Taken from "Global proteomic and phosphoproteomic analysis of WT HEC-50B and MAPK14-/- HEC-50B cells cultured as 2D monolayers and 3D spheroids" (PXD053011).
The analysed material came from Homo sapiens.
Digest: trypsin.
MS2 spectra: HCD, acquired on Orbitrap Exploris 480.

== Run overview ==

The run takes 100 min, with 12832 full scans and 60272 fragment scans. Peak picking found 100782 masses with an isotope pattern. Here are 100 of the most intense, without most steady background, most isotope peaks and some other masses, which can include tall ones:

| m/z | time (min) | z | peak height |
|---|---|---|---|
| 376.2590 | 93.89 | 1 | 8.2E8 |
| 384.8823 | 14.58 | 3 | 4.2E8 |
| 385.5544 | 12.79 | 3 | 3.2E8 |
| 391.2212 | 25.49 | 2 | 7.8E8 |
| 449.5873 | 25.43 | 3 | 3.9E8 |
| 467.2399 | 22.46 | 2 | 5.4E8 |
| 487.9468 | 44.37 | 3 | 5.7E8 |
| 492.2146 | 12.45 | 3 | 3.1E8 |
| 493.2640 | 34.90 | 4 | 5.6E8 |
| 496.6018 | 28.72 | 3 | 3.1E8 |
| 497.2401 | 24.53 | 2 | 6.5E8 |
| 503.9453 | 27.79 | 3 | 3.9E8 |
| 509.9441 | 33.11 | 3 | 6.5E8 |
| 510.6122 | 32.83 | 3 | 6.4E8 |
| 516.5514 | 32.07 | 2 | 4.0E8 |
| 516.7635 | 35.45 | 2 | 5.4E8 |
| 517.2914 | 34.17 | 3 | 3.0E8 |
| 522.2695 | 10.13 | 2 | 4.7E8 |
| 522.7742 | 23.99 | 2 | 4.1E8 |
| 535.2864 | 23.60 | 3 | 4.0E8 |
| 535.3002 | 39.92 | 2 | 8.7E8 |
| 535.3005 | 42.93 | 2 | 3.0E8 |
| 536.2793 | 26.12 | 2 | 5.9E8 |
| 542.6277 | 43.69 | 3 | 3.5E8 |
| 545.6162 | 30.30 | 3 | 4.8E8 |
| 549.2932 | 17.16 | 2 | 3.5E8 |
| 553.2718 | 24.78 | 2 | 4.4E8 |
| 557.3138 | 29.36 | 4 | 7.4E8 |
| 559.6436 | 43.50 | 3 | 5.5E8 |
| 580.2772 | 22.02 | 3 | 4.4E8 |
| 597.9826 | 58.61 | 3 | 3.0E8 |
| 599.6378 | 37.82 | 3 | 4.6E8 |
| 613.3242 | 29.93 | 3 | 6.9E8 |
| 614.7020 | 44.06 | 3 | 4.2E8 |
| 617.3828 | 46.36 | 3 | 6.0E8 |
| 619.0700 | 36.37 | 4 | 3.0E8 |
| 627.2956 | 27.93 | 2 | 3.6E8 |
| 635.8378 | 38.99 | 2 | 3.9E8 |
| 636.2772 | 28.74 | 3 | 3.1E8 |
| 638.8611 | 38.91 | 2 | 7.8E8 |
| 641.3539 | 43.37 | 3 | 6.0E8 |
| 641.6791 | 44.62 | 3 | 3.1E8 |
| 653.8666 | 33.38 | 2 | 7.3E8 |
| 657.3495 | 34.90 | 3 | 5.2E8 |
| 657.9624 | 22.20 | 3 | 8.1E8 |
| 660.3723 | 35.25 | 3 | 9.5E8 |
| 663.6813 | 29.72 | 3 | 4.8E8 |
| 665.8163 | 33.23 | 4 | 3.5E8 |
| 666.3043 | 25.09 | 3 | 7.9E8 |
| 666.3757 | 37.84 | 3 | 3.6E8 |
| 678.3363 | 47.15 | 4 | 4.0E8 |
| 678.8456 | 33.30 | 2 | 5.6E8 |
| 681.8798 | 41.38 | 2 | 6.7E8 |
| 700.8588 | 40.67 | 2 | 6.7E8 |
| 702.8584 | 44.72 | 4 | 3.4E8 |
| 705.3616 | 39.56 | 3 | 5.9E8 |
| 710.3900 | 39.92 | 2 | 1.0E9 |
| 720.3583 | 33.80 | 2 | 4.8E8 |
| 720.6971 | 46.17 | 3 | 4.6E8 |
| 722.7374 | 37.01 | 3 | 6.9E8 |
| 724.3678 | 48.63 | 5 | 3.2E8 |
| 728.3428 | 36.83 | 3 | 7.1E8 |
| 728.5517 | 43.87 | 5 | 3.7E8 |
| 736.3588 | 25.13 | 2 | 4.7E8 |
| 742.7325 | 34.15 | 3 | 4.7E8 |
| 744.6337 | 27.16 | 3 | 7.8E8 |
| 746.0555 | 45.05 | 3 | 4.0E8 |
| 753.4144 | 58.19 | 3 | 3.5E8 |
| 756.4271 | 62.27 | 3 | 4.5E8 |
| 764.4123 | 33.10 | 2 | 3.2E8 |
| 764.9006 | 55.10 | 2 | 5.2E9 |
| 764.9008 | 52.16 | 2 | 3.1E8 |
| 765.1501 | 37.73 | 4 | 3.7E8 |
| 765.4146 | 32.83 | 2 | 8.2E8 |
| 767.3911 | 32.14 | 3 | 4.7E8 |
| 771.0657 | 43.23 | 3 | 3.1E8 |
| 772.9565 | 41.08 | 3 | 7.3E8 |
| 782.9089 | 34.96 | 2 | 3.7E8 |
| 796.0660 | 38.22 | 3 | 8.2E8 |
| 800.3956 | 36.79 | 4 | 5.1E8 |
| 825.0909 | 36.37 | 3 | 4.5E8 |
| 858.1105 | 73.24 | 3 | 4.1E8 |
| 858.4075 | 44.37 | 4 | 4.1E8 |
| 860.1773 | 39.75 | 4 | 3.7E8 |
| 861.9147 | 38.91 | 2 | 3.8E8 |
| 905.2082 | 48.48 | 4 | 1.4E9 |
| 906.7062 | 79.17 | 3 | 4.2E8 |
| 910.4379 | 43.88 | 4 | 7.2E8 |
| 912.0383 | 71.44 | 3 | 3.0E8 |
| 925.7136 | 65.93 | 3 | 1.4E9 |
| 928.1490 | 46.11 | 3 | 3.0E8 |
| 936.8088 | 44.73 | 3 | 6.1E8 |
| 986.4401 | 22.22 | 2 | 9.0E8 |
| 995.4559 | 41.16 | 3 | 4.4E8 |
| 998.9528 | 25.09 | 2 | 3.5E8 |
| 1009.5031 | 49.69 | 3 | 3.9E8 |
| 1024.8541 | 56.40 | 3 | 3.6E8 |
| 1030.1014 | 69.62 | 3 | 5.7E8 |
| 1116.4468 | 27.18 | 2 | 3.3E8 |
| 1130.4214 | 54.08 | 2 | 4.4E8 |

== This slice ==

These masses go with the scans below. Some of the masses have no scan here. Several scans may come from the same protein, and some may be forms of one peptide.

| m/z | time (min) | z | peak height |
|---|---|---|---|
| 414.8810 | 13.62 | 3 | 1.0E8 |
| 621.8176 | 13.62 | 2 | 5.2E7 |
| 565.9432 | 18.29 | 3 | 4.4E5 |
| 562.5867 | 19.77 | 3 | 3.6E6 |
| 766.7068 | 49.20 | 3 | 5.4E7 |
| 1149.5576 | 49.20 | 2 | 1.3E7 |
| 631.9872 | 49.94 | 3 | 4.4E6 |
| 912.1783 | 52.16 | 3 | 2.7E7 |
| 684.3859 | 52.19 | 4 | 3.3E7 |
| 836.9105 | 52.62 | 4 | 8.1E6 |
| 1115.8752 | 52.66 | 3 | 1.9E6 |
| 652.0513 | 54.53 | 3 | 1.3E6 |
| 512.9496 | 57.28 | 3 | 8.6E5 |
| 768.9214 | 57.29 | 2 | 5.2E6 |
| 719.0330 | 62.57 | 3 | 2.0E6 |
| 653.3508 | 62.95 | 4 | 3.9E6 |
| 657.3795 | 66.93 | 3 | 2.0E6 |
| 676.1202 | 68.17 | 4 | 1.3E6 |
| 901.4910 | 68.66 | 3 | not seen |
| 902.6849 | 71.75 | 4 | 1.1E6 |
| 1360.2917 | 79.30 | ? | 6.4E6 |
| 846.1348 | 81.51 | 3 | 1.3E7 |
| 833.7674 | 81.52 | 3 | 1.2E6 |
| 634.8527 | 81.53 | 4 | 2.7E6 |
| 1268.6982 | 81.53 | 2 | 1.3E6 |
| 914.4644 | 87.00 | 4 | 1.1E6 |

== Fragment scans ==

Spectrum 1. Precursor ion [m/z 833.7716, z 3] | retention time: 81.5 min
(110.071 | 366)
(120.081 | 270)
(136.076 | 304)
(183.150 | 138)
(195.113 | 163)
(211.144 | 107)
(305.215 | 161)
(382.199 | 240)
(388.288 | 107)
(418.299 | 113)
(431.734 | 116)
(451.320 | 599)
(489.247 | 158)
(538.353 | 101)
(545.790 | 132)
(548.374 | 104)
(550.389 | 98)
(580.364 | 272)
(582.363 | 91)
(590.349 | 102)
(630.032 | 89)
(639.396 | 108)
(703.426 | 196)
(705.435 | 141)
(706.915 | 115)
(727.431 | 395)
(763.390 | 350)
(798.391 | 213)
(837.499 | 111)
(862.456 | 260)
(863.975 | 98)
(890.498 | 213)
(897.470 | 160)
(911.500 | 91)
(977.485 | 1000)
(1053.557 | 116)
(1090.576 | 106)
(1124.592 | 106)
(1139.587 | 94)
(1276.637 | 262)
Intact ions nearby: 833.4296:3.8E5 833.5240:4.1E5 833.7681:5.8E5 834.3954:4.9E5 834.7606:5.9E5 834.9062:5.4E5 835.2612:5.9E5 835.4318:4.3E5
Labelled peaks:
* 120.081 = F immonium
* 136.076 = Y immonium
* 305.215 = tag ion
* 451.320 = y1
* 580.364 = y2
* 727.431 = y3
* 763.390 = b4
* 862.456 = b5
* 890.498 = y4
* 977.485 = b6
* 1053.557 = y5
* 1090.576 = b7
* 1124.592 = y6
* 1276.637 = b9
Assignment: [+304.2071]-TQNDVDIADVAYYFEK[+304.2071] [secure, 99%]

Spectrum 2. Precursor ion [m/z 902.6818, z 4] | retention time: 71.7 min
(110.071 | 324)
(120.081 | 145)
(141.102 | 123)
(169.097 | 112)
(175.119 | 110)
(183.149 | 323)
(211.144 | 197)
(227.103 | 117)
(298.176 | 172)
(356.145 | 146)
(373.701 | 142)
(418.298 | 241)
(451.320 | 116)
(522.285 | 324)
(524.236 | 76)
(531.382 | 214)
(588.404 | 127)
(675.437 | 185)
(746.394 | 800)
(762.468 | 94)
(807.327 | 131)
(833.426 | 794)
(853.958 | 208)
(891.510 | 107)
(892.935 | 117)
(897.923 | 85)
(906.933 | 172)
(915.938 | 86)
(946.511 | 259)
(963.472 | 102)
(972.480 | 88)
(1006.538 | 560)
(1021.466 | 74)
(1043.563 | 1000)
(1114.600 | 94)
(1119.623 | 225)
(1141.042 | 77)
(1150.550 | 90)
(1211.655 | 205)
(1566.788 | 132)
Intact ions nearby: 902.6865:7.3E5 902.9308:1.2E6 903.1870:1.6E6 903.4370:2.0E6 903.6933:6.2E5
Labelled peaks:
* 110.071 = H immonium
* 120.081 = F immonium
* 141.102 = PA-CO internal
* 169.097 = PA internal
* 175.119 = y1
* 183.149 = LP-CO internal
* 211.144 = LP internal
* 227.103 = PE internal
* 298.176 = PLS internal
* 356.145 = PEE internal
* 373.701 = y6++
* 418.298 = b1
* 522.285 = y9++
* 524.236 = PEEPA internal
* 531.382 = b2
* 588.404 = b3
* 675.437 = b4
* 746.394 = y6
* 762.468 = b5
* 833.426 = y7
* 891.510 = b6
* 915.938 = b15-H3PO4++
* 946.511 = y8
* 972.480 = b16-H3PO4++
* 1006.538 = b7
* 1021.466 = b16++
* 1043.563 = y9
* 1114.600 = y10
* 1119.623 = b8
* 1211.655 = y11
* 1566.788 = y14
Assignment: [+304.2071]-LLGSSEDLSSDS[+79.9663]ESHLPEEPAPLSPQQAFR [outside chance, 25%]; or [+304.2071]-LLGSSEDLSS[+79.9663]DSESHLPEEPAPLSPQQAFR [outside chance, 25%]; or [+304.2071]-LLGSSEDLSSDSES[+79.9663]HLPEEPAPLSPQQAFR [outside chance, 25%]; or [+304.2071]-LLGSSEDLS[+79.9663]SDSESHLPEEPAPLSPQQAFR [outside chance, 15%]
Localization is not certain.

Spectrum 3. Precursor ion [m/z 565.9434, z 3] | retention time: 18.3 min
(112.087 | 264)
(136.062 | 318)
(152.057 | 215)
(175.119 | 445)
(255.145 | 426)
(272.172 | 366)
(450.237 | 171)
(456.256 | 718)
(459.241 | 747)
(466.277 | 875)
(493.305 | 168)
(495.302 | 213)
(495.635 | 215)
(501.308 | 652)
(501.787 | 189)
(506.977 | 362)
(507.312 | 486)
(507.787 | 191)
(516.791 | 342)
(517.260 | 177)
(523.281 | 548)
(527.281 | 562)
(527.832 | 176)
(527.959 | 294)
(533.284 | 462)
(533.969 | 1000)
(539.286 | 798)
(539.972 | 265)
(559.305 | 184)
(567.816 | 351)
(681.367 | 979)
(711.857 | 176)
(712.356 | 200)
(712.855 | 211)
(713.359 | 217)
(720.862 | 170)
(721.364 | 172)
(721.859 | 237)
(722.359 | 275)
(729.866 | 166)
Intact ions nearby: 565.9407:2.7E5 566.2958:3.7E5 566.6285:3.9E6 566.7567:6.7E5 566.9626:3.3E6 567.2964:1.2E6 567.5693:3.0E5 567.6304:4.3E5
Labelled peaks:
* 112.087 = R-NH3 immonium
* 175.119 = y1
* 255.145 = y2-NH3
* 272.172 = y2
* 456.256 = y4
* 459.241 = b6-H3PO4++
* 533.284 = p-H3PO4+++
* 681.367 = y6
* 712.356 = b11-H3PO4++
* 712.855 = b11-H3PO4++ M+1
* 713.359 = b11-H3PO4++ M+2
Assignment: [+304.2071]-RDGQSS[+79.9663]PQPSPR [favoured, 70%]; or [+304.2071]-RDGQS[+79.9663]SPQPSPR [outside chance, 5%]; or another sequence or form [outside chance, 25%]
Localization is not certain.

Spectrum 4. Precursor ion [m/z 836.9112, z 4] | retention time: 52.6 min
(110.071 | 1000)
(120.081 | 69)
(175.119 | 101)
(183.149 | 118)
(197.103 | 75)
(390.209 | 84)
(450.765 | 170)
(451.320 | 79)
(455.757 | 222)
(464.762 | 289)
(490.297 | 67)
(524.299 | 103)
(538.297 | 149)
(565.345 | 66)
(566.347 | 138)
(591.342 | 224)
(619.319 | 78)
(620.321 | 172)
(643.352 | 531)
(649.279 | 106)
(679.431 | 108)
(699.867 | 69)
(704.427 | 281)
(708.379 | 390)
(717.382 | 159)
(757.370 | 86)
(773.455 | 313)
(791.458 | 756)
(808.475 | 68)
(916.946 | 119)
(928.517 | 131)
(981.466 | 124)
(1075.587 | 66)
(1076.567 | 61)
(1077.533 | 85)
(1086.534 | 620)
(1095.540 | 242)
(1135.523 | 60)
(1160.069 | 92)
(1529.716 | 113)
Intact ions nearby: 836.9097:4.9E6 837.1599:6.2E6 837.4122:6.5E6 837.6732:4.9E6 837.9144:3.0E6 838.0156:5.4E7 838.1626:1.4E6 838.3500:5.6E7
Labelled peaks:
* 110.071 = H immonium
* 120.081 = F immonium
* 175.119 = y1
* 390.209 = y3
* 455.757 = b6-H2O++
* 464.762 = b6++
* 490.297 = b2
* 538.297 = b7++
* 591.342 = b3
* 643.352 = y6
* 704.427 = b4
* 708.379 = y14-H3PO4++
* 757.370 = y14++
* 773.455 = b5-H2O
* 791.458 = b5
* 916.946 = y17-H3PO4++
* 928.517 = b6
* 981.466 = y18-H3PO4++
* 1075.587 = b7
* 1077.533 = b16++
* 1086.534 = y20-H3PO4++
* 1135.523 = y20++
* 1160.069 = y21-H3PO4++
Assignment: [+304.2071]-ANTLSHFPIEC[+57.0215]QEPPQPARGS[+79.9663]PGVSQR [secure, 99%]

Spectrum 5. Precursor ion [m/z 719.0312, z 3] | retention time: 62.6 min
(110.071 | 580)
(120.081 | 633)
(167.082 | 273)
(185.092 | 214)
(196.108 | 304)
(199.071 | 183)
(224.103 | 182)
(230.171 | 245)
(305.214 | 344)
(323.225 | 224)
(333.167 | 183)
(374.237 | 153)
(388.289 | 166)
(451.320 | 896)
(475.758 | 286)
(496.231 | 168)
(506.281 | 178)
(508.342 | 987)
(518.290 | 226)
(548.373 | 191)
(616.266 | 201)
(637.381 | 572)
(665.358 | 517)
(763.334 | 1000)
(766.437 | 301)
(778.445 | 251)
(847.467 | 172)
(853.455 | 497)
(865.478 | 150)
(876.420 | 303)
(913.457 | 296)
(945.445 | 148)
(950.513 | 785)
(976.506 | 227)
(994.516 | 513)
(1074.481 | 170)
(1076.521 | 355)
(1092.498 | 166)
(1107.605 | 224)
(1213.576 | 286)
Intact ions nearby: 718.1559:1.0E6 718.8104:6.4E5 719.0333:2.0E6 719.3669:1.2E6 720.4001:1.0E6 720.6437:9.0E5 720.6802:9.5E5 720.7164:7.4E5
Labelled peaks:
* 120.081 = F immonium
* 167.082 = PS-H2O internal
* 185.092 = PS internal
* 305.214 = tag ion
* 451.320 = y1
* 475.758 = y6++
* 508.342 = y2
* 518.290 = b3-H3PO4
* 616.266 = b3
* 637.381 = y3
* 665.358 = b4-H3PO4
* 763.334 = b4
* 778.445 = b5-H3PO4
* 853.455 = y5
* 865.478 = b6-H3PO4
* 876.420 = b5
* 945.445 = b6-H2O
* 950.513 = y6
* 994.516 = b7-H3PO4
* 1074.481 = b7-H2O
* 1092.498 = b7
* 1107.605 = b8-H3PO4
Assignment: [+304.2071]-S[+79.9663]SGFISELPSEEGK[+304.2071] [favoured, 80%]; or [+304.2071]-SS[+79.9663]GFISELPSEEGK[+304.2071] [outside chance, 20%]
Localization is not certain.

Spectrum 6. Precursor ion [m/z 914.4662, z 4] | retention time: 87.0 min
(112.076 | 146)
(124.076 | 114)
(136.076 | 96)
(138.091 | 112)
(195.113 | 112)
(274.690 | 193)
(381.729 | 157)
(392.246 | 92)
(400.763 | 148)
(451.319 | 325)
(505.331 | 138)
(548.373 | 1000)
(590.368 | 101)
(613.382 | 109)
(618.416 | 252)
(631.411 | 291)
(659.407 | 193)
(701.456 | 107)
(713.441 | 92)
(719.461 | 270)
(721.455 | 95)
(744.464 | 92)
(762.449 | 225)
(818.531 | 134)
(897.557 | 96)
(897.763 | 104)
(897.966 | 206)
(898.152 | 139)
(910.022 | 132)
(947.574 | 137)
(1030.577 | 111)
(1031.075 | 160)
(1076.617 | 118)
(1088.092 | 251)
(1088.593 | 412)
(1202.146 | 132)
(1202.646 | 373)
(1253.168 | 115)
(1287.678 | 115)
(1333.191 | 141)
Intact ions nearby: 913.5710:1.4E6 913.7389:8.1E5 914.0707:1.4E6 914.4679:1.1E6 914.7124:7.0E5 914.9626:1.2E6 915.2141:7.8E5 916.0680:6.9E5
Labelled peaks:
* 274.690 = y2++
* 381.729 = y4-H3PO4++
* 392.246 = b1
* 451.319 = y1
* 505.331 = b2
* 548.373 = y2
* 618.416 = b3
* 631.411 = y3-H3PO4
* 701.456 = b4-H2O
* 719.461 = b4
* 762.449 = y4-H3PO4
* 818.531 = b5
* 947.574 = b6
* 1030.577 = b15++
* 1031.075 = b15++ M+1
* 1076.617 = b7
* 1088.092 = b16++
* 1088.593 = b16++ M+1
* 1202.146 = b18++
Assignment: [+304.2071]-SIITVEELTEIERLEDLDTC[+57.0215]MMT[+79.9663]PK[+304.2071] [probable, 90%]

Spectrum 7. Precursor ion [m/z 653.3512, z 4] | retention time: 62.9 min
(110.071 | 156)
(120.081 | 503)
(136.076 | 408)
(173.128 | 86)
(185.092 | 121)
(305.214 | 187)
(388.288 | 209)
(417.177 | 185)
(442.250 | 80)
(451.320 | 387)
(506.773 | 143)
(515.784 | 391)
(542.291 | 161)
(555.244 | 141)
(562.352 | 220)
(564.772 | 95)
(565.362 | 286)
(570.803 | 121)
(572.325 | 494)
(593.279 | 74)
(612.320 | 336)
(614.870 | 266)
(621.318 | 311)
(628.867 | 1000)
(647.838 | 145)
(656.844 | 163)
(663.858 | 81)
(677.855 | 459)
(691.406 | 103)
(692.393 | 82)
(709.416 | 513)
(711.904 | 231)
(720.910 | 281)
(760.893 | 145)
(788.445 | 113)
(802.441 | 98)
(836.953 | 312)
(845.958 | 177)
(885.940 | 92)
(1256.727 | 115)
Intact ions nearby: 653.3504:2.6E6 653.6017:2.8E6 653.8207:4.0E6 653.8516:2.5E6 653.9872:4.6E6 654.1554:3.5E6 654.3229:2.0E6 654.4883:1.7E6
Labelled peaks:
* 136.076 = Y immonium
* 185.092 = PS internal
* 305.214 = tag ion
* 451.320 = y1
* 515.784 = b7-H3PO4++
* 562.352 = b3
* 564.772 = b7++
* 565.362 = y2
* 572.325 = b8-H3PO4++
* 621.318 = b8++
* 677.855 = b9++
* 691.406 = y4-H2O
* 692.393 = y4-NH3
* 709.416 = y4
* 720.910 = b11-H3PO4++
* 760.893 = b11-H2O++
* 802.441 = b12-H3PO4++
* 845.958 = b13-H3PO4++
* 885.940 = b13-H2O++
* 1256.727 = b9-H3PO4
Assignment: [+304.2071]-LSGS[+79.9663]RQDLIPSYSLGSNK[+304.2071] [favoured, 80%]; or [+304.2071]-LS[+79.9663]GSRQDLIPSYSLGSNK[+304.2071] [outside chance, 20%]
Localization is not certain.

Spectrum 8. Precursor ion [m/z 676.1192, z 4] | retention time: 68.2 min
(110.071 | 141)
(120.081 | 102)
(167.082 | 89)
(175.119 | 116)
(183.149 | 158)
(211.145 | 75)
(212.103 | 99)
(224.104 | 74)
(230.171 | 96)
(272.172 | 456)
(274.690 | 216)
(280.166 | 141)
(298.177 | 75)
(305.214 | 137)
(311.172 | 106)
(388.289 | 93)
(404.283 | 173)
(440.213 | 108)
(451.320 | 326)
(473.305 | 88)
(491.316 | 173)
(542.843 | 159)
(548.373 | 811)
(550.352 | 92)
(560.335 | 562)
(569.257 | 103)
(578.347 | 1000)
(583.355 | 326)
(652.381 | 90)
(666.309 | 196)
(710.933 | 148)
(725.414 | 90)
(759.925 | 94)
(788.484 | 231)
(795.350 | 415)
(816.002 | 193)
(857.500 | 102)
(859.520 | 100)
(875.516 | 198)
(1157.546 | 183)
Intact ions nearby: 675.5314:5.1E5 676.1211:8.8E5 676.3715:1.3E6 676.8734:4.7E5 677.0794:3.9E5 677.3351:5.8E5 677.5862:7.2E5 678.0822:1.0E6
Labelled peaks:
* 175.119 = y1
* 183.149 = PL-CO internal
* 211.145 = PL internal
* 272.172 = y2
* 280.166 = SPL-H2O internal
* 298.177 = SPL internal
* 305.214 = tag ion
* 404.283 = b1
* 473.305 = b2-H2O
* 491.316 = b2
* 542.843 = y7-H3PO4++
* 550.352 = a3
* 560.335 = b3-H2O
* 578.347 = b3
* 583.355 = y5
* 652.381 = y6-H3PO4
* 725.414 = y10++
* 759.925 = y11-H3PO4++
* 788.484 = b5
* 857.500 = b6-H2O
* 875.516 = b6
Assignment: [+304.2071]-VSSPLSPLS[+79.9663]PGIK[+304.2071]S[+79.9663]PTIPR [secure, 98%]

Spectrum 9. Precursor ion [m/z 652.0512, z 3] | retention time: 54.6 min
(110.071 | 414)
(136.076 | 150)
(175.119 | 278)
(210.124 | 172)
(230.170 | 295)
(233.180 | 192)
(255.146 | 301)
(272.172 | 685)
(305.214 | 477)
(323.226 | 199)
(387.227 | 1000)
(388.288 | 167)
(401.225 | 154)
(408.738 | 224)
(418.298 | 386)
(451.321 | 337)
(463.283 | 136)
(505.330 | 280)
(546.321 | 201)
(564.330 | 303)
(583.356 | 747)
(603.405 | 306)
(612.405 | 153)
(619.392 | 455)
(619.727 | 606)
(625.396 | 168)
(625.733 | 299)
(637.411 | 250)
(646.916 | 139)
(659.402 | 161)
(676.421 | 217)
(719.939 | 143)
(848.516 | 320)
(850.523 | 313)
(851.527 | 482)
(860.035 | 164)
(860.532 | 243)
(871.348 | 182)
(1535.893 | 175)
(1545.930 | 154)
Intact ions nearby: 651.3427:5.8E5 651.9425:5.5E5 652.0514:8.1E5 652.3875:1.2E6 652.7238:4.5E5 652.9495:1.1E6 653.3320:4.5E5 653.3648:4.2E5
Relative to scan 8, this peptide measures about 747.32 Da lighter. The peaks in common include scan 8's y1, y2 and y5.
Labelled peaks:
* 175.119 = y1
* 255.146 = y2-NH3
* 272.172 = y2
* 305.214 = tag ion
* 418.298 = b1
* 505.330 = b2
* 583.356 = y5
* 619.392 = p-H3PO4+++
* 619.727 = p-H3PO4+++ M+1
* 637.411 = b7-H3PO4++
* 659.402 = b4
* 676.421 = y10-H3PO4++
* 719.939 = y11-H3PO4++
Assignment: [+304.2071]-LSPGIK[+304.2071]S[+79.9663]PTIPR [secure, 99%]

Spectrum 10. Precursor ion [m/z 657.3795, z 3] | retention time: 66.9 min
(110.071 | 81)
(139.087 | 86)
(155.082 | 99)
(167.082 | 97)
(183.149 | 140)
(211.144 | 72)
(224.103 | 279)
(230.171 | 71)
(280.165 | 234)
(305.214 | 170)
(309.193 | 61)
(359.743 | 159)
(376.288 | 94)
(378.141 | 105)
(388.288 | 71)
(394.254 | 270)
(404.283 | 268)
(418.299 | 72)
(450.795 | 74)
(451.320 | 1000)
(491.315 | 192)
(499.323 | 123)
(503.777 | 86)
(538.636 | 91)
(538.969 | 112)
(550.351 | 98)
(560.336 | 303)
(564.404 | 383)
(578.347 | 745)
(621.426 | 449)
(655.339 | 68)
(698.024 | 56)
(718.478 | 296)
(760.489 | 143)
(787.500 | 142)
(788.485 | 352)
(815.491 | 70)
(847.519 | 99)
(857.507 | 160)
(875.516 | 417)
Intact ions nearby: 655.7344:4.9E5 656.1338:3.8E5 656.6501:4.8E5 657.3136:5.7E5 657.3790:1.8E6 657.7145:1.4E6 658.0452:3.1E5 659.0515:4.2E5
Relative to scan 8, the neutral mass is about 731.33 Da lighter. Recurring here: scan 8's b1, b2, b3, b5 and b6. Shifted by that mass, divided by the ion's charge: that scan's y10++ to 359.743 (y4++ here).
Labelled peaks:
* 155.082 = PG internal
* 183.149 = PL-CO internal
* 211.144 = PL internal
* 305.214 = tag ion
* 359.743 = y4++
* 376.288 = a1
* 378.141 = PLS[+79.9663] internal
* 394.254 = y5-H3PO4++
* 404.283 = b1
* 450.795 = y6-H3PO4++
* 451.320 = y1
* 491.315 = b2
* 499.323 = y7-H3PO4++
* 550.351 = a3
* 560.336 = b3-H2O
* 564.404 = y2
* 578.347 = b3
* 621.426 = y3
* 718.478 = y4
* 760.489 = a5
* 787.500 = y5-H3PO4
* 788.485 = b5
* 847.519 = a6
* 857.507 = b6-H2O
* 875.516 = b6
Assignment: [+304.2071]-VSSPLSPLS[+79.9663]PGIK[+304.2071] [secure, 99%]

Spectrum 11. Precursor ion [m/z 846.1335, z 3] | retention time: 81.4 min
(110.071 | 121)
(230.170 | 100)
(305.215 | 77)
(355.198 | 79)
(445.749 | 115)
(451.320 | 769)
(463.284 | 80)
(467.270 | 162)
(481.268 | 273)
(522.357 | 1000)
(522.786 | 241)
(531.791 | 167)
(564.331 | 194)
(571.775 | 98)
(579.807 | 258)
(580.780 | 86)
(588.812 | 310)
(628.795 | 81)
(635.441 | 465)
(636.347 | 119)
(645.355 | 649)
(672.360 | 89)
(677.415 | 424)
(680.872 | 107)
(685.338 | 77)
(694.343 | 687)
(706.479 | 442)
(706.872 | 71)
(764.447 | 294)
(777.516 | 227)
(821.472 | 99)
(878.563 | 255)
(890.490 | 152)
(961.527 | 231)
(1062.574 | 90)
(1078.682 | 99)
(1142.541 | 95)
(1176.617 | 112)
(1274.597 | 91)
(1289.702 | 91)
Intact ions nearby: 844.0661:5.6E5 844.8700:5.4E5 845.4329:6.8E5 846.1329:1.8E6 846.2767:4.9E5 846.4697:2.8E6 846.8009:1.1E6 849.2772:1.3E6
Labelled peaks:
* 305.215 = tag ion
* 451.320 = y1
* 463.284 = b2
* 522.357 = y2
* 564.331 = b3
* 635.441 = y3
* 677.415 = b4
* 706.479 = y4
* 764.447 = b5
* 777.516 = y5
* 821.472 = b6
* 878.563 = y6
* 890.490 = b7-H3PO4
* 961.527 = b8-H3PO4
* 1062.574 = b9-H3PO4
* 1078.682 = y8
* 1142.541 = b9-H2O
* 1176.617 = b10-H3PO4
* 1274.597 = b10
* 1289.702 = b11-H3PO4
Assignment: [+304.2071]-SATLSGS[+79.9663]ATNLASLTAALAK[+304.2071] [secure, 99%]

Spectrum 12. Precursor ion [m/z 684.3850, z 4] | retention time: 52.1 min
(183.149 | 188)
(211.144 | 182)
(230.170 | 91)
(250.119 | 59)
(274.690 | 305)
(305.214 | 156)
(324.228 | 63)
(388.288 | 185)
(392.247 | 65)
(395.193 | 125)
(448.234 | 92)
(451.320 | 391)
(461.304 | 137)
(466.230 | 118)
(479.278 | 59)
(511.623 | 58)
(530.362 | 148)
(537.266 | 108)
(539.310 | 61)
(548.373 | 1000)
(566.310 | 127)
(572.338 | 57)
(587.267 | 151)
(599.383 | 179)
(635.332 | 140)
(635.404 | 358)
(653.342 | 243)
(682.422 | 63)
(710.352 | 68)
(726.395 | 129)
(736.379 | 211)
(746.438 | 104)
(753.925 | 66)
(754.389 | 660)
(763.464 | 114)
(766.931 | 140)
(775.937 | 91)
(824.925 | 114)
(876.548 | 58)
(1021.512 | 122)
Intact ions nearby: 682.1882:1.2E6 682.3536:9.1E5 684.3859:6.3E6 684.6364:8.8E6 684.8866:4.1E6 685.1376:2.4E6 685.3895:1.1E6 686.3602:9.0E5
Labelled peaks:
* 183.149 = PL-CO internal
* 211.144 = PL internal
* 274.690 = y2++
* 305.214 = tag ion
* 324.228 = PLL internal
* 392.247 = b1
* 451.320 = y1
* 479.278 = b2
* 530.362 = y2-H2O
* 548.373 = y2
* 566.310 = b3
* 635.332 = b4-H2O
* 635.404 = y3
* 653.342 = b4
* 726.395 = a5
* 736.379 = b5-H2O
* 746.438 = y4-NH3
* 754.389 = b5
* 763.464 = y4
* 775.937 = b10-H3PO4++
* 824.925 = b10++
* 876.548 = y5
* 1021.512 = b8-H3PO4
Assignment: [+304.2071]-SSSSTPTS[+79.9663]PK[+304.2071]PLLQSPK[+304.2071] [probable, 85%]; or [+304.2071]-SSSSTPT[+79.9663]SPK[+304.2071]PLLQSPK[+304.2071] [outside chance, 10%]
Localization is not certain.

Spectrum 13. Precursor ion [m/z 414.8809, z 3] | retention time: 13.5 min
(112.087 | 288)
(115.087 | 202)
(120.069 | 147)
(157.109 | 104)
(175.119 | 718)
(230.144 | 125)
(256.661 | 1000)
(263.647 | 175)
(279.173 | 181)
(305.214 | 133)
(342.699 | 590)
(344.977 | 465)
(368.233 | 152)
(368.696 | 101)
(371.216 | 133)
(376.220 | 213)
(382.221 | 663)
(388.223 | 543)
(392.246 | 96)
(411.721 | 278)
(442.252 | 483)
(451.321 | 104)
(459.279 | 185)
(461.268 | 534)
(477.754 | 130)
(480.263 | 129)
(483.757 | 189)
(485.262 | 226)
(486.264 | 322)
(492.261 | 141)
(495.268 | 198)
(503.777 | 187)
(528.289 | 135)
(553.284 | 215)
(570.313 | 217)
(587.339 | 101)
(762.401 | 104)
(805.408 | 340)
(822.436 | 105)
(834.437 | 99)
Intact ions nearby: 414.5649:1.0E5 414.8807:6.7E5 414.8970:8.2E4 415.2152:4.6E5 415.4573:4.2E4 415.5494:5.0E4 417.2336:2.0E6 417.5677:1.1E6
Labelled peaks:
* 112.087 = R-NH3 immonium
* 157.109 = y1-H2O
* 175.119 = y1
* 230.144 = y4++
* 305.214 = tag ion
* 342.699 = y6++
* 371.216 = y3-NH3
* 382.221 = p-H3PO4+++
* 392.246 = b1
* 442.252 = y4-NH3
* 459.279 = y4
* 461.268 = b2-H3PO4
* 570.313 = y5-NH3
* 587.339 = y5
Assignment: [+304.2071]-SS[+79.9663]PQAGRR [secure, 98%]

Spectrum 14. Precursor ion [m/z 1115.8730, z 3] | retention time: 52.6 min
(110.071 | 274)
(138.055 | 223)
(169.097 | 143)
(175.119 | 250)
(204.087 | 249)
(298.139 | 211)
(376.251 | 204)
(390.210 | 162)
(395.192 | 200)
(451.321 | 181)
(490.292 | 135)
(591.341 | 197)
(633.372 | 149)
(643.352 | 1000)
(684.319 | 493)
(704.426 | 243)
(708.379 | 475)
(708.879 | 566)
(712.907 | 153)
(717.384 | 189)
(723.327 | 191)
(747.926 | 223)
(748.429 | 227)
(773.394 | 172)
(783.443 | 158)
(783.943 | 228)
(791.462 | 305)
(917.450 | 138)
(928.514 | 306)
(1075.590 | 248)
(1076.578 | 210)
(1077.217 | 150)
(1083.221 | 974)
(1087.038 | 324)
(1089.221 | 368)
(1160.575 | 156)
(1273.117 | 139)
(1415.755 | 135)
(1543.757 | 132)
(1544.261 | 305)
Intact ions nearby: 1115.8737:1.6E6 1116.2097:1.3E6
Against scan 4, this peptide measures about 0.98 Da heavier. Shared peaks include scan 4's b3, b4, b5, b6, b7, y1, y3 and y6.
Labelled peaks:
* 110.071 = H immonium
* 169.097 = PA internal
* 175.119 = y1
* 376.251 = b1
* 390.210 = y3
* 490.292 = b2
* 591.341 = b3
* 643.352 = y6
* 704.426 = b4
* 708.379 = y14-H3PO4++
* 708.879 = y14-H3PO4++ M+1
* 791.462 = b5
* 928.514 = b6
* 1075.590 = b7
* 1083.221 = p-H3PO4+++
* 1087.038 = y20-H3PO4++
* 1160.575 = y21-H3PO4++
* 1415.755 = y14-H3PO4
Assignment: [+304.2071]-ANTLSHFPIEC[+57.0215]Q[+0.9840]EPPQPARGS[+79.9663]PGVSQR [favoured, 65%]; or [+304.2071]-ANTLSHFPIEC[+57.0215]QEPPQPARGS[+79.9663]PGVSQR via the M+1 peak [outside chance, 10%]; or [+304.2071]-ANTLSHFPIEC[+57.0215]QEPPQ[+0.9840]PARGS[+79.9663]PGVSQR [outside chance, 10%]
Deamidation and a 13C precursor both add about 1 Da.

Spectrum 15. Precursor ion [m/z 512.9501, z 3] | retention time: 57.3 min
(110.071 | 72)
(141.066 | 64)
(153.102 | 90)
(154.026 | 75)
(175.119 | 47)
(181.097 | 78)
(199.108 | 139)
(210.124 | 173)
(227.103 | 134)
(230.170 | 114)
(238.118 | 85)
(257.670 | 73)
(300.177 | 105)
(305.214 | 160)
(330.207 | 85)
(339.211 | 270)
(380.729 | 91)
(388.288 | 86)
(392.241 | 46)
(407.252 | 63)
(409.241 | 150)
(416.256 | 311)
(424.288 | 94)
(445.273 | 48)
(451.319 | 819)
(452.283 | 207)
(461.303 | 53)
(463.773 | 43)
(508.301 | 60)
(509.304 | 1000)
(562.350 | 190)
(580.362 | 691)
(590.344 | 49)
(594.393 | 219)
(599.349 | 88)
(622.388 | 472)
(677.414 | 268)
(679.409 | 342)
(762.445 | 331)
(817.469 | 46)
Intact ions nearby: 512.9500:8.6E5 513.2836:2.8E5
Labelled peaks:
* 199.108 = PE-CO internal
* 227.103 = PE internal
* 305.214 = tag ion
* 330.207 = y3-H2O++
* 339.211 = y3++
* 380.729 = y4-H3PO4++
* 409.241 = y5-H3PO4++
* 424.288 = a1
* 451.319 = y1
* 452.283 = b1
* 509.304 = b2
* 562.350 = y2-H2O
* 580.362 = y2
* 594.393 = a3
* 622.388 = b3
* 677.414 = y3
* 679.409 = b4
* 762.445 = b5-H3PO4
* 817.469 = y5-H3PO4
Assignment: [+304.2071]-FGLGT[+79.9663]PEK[+304.2071] [secure, 99%]

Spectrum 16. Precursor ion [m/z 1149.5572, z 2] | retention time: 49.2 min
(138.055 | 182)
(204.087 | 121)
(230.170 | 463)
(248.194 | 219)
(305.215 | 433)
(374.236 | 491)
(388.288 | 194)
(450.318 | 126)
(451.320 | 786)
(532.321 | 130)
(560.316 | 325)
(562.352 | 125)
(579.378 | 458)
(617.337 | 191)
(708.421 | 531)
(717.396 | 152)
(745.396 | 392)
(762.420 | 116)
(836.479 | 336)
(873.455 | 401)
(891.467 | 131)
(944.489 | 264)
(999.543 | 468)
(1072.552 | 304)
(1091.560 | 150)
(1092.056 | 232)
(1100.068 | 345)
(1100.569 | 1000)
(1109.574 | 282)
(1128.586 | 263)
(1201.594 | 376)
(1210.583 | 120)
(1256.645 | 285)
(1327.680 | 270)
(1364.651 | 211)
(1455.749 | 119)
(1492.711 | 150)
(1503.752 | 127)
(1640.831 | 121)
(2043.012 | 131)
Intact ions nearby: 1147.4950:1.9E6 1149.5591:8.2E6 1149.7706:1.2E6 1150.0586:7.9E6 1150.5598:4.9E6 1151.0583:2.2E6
Labelled peaks:
* 305.215 = tag ion
* 451.320 = y1
* 560.316 = b2-H3PO4
* 562.352 = y2-NH3
* 579.378 = y2
* 617.337 = b3-H3PO4
* 708.421 = y3
* 745.396 = b4-H3PO4
* 836.479 = y4
* 873.455 = b5-H3PO4
* 944.489 = b6-H3PO4
* 999.543 = y5
* 1072.552 = b7-H3PO4
* 1100.569 = p-H3PO4++
* 1128.586 = y6
* 1201.594 = b8-H3PO4
* 1256.645 = y7
* 1327.680 = y8
* 1364.651 = b9-H3PO4
* 1455.749 = y9
* 1492.711 = b10-H3PO4
* 1640.831 = y11
Assignment: [+304.2071]-S[+79.9663]WGQQAQEYQEQK[+304.2071] [secure, 99%]

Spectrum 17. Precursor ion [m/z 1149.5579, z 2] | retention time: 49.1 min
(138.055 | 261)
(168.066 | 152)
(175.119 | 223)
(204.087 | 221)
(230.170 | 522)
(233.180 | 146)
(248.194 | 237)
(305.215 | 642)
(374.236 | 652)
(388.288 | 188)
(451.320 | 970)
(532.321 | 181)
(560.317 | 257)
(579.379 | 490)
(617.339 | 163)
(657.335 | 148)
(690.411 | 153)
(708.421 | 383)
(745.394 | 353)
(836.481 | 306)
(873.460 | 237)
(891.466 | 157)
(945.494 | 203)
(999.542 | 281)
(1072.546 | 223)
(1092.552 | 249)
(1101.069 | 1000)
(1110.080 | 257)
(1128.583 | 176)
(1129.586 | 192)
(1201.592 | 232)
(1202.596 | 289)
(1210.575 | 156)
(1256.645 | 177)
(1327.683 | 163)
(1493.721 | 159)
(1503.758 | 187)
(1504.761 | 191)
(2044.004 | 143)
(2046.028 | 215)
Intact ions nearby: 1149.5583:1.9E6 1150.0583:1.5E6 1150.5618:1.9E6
The same precursor as scan 16 and at about the same time. Shared peaks include that scan's y1, y2, y3, y4, y5, y6, y7 and y8.
Labelled peaks:
* 305.215 = tag ion
* 451.320 = y1
* 560.317 = b2-H3PO4
* 579.379 = y2
* 617.339 = b3-H3PO4
* 690.411 = y3-H2O
* 708.421 = y3
* 745.394 = b4-H3PO4
* 836.481 = y4
* 873.460 = b5-H3PO4
* 999.542 = y5
* 1072.546 = b7-H3PO4
* 1128.583 = y6
* 1129.586 = y6 M+1
* 1201.592 = b8-H3PO4
* 1202.596 = b8-H3PO4 M+1
* 1256.645 = y7
* 1327.683 = y8
Assignment: [+304.2071]-S[+79.9663]WGQQAQEYQEQK[+304.2071] [secure, 99%]

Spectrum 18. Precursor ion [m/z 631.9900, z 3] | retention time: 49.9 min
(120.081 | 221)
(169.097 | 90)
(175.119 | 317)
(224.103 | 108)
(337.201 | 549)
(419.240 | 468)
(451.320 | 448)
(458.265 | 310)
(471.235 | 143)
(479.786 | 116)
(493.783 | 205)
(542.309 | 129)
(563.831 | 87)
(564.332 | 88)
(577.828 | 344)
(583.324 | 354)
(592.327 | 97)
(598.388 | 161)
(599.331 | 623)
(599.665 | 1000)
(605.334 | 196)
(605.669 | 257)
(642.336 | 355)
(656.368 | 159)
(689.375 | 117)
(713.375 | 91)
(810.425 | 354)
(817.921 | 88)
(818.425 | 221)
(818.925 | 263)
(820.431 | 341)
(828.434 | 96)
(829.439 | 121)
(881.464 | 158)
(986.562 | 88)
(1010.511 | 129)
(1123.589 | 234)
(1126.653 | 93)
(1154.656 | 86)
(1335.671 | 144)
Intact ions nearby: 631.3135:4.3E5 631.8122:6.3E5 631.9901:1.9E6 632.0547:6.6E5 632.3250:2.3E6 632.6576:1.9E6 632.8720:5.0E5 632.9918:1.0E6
Labelled peaks:
* 120.081 = F immonium
* 169.097 = AP internal
* 175.119 = y1
* 337.201 = b3++
* 419.240 = y3
* 458.265 = b5++
* 493.783 = b6++
* 542.309 = b7++
* 577.828 = b8++
* 599.331 = p-H3PO4+++
* 599.665 = p-H3PO4+++ M+1
* 642.336 = y6-H3PO4
* 656.368 = b3-NH3
* 689.375 = b11-H3PO4++
* 713.375 = y7-H3PO4
* 810.425 = y8-H3PO4
* 881.464 = y9-H3PO4
* 986.562 = b6
* 1010.511 = y10-H3PO4
* 1123.589 = y11-H3PO4
* 1126.653 = a8
* 1154.656 = b8
* 1335.671 = y13-H3PO4
Assignment: [+304.2071]-RPDLEAPAPGS[+79.9663]PFR [secure, 99%]

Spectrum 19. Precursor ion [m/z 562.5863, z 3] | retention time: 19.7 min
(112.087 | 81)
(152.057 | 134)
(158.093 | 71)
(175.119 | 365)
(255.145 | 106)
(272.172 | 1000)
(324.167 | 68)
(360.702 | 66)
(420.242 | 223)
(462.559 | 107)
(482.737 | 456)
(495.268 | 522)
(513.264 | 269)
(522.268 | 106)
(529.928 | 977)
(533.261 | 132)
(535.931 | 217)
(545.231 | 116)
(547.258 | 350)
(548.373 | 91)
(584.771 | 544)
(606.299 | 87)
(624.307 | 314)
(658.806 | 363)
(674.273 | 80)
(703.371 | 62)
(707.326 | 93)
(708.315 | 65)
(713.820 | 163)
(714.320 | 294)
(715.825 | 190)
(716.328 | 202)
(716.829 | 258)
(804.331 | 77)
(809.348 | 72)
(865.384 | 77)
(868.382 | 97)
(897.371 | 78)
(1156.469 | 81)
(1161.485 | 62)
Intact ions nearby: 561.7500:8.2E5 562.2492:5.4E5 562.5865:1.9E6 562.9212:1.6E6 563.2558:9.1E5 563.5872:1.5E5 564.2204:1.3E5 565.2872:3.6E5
Labelled peaks:
* 112.087 = R-NH3 immonium
* 158.093 = y1-NH3
* 175.119 = y1
* 255.145 = y2-NH3
* 272.172 = y2
* 360.702 = b4++
* 420.242 = b1
* 482.737 = b6++
* 495.268 = y5-H3PO4
* 529.928 = p-H3PO4+++
* 547.258 = b7++
* 584.771 = y11-H3PO4++
* 658.806 = b10-H3PO4++
* 703.371 = b4-NH3
* 707.326 = b11-H3PO4++
* 868.382 = y8-H3PO4
Assignment: [+304.2071]-DSGREDEPGS[+79.9663]PR [secure, 99%]

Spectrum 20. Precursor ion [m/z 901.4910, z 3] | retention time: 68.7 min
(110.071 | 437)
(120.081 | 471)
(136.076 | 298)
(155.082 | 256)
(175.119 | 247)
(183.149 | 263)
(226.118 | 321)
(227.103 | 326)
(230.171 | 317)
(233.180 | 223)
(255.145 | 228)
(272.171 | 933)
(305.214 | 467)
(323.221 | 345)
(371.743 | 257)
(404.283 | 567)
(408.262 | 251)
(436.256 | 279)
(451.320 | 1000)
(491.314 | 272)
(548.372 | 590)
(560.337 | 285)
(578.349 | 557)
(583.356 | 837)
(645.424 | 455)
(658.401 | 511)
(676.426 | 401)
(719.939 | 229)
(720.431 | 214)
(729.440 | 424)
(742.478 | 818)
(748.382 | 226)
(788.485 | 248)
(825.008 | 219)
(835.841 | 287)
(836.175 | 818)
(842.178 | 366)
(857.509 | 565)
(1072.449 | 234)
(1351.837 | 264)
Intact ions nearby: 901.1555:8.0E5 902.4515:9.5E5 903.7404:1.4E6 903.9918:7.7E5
Labelled peaks:
* 175.119 = y1
* 255.145 = y2-NH3
* 272.171 = y2
* 305.214 = tag ion
* 404.283 = b1
* 491.314 = b2
* 560.337 = b3-H2O
* 578.349 = b3
* 583.356 = y5
* 676.426 = y10-H3PO4++
* 719.939 = y11-H3PO4++
* 788.485 = b5
* 825.008 = y13-H3PO4++
* 857.509 = b6-H3PO4
* 1351.837 = y10-H3PO4
Assignment: [+304.2071]-VSSPLS[+79.9663]PLSPGIK[+304.2071]S[+79.9663]PTIPR via the M+1 peak [probable, 90%]

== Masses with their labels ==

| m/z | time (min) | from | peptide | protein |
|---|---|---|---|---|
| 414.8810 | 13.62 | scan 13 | [+304.2071]-SS[+79.9663]PQAGRR | CARMIL1 |
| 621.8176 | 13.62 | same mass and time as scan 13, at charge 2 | [+304.2071]-SS[+79.9663]PQAGRR | CARMIL1 |
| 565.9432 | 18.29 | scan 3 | [+304.2071]-RDGQSS[+79.9663]PQPSPR (uncertain) | CARMIL1, if the peptide is right |
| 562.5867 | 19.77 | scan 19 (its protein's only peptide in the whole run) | [+304.2071]-DSGREDEPGS[+79.9663]PR | TUSC1 (rests on one peptide) |
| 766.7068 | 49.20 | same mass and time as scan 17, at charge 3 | [+304.2071]-S[+79.9663]WGQQAQEYQEQK[+304.2071] | CARMIL1 |
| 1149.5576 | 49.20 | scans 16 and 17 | [+304.2071]-S[+79.9663]WGQQAQEYQEQK[+304.2071] | CARMIL1 |
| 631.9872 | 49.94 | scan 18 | [+304.2071]-RPDLEAPAPGS[+79.9663]PFR | KIF13B |
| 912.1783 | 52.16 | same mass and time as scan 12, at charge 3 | [+304.2071]-SSSSTPTS[+79.9663]PK[+304.2071]PLLQSPK[+304.2071] (site uncertain) | CARMIL1 |
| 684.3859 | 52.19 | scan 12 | [+304.2071]-SSSSTPTS[+79.9663]PK[+304.2071]PLLQSPK[+304.2071] (site uncertain) | CARMIL1 |
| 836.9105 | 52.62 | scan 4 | [+304.2071]-ANTLSHFPIEC[+57.0215]QEPPQPARGS[+79.9663]PGVSQR | TBC1D1 |
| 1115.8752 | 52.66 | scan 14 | [+304.2071]-ANTLSHFPIEC[+57.0215]Q[+0.9840]EPPQPARGS[+79.9663]PGVSQR (uncertain) | TBC1D1 |
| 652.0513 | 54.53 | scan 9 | [+304.2071]-LSPGIK[+304.2071]S[+79.9663]PTIPR | CTTNBP2NL |
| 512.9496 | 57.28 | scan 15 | [+304.2071]-FGLGT[+79.9663]PEK[+304.2071] | CARMIL1 |
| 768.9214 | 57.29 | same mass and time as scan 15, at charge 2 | [+304.2071]-FGLGT[+79.9663]PEK[+304.2071] | CARMIL1 |
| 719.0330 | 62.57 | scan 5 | [+304.2071]-S[+79.9663]SGFISELPSEEGK[+304.2071] (site uncertain) | CARMIL1 |
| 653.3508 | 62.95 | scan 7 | [+304.2071]-LSGS[+79.9663]RQDLIPSYSLGSNK[+304.2071] (site uncertain) | KIF13B |
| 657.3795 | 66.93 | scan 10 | [+304.2071]-VSSPLSPLS[+79.9663]PGIK[+304.2071] | CTTNBP2NL |
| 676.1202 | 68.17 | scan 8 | [+304.2071]-VSSPLSPLS[+79.9663]PGIK[+304.2071]S[+79.9663]PTIPR | CTTNBP2NL |
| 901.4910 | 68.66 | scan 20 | [+304.2071]-VSSPLS[+79.9663]PLSPGIK[+304.2071]S[+79.9663]PTIPR via the M+1 peak | CTTNBP2NL |
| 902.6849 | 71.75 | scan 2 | [+304.2071]-LLGSSEDLSSDS[+79.9663]ESHLPEEPAPLSPQQAFR (site uncertain) | TBC1D1 |
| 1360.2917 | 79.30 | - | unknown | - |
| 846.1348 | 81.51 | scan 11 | [+304.2071]-SATLSGS[+79.9663]ATNLASLTAALAK[+304.2071] | KIF13B |
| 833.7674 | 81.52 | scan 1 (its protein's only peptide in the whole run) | [+304.2071]-TQNDVDIADVAYYFEK[+304.2071] | EPCAM (rests on one peptide) |
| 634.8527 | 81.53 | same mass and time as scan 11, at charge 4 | [+304.2071]-SATLSGS[+79.9663]ATNLASLTAALAK[+304.2071] | KIF13B |
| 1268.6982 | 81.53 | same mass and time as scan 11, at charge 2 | [+304.2071]-SATLSGS[+79.9663]ATNLASLTAALAK[+304.2071] | KIF13B |
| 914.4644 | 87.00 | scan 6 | [+304.2071]-SIITVEELTEIERLEDLDTC[+57.0215]MMT[+79.9663]PK[+304.2071] | CARMIL1 |

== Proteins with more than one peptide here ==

- Scans 2, 4 and 14: 2 peptides of TBC1 domain family member 1 (TBC1D1, Q86TI0). These scans cover residues 562-591 and 594-620 of its 1168 residues.
- Scans 5, 6, 12, 13, 15, 16 and 17: 6 peptides of F-actin-uncapping protein LRRC16A (CARMIL1, Q5VZK9). These scans cover residues 894-918, 967-980, 1150-1157, 1224-1231, 1247-1263 and 1331-1343 of its 1371 residues. Scan 3 may belong here too.
- Scans 7, 11 and 18: 3 peptides of Kinesin-like protein KIF13B (KIF13B, Q9NQT8). These scans cover residues 1388-1405, 1634-1647 and 1791-1810 of its 1826 residues.
- Scans 8, 9, 10 and 20: 3 peptides of CTTNBP2 N-terminal-like protein (CTTNBP2NL, Q9P2B4). These scans cover residues 555-573 of its 639 residues.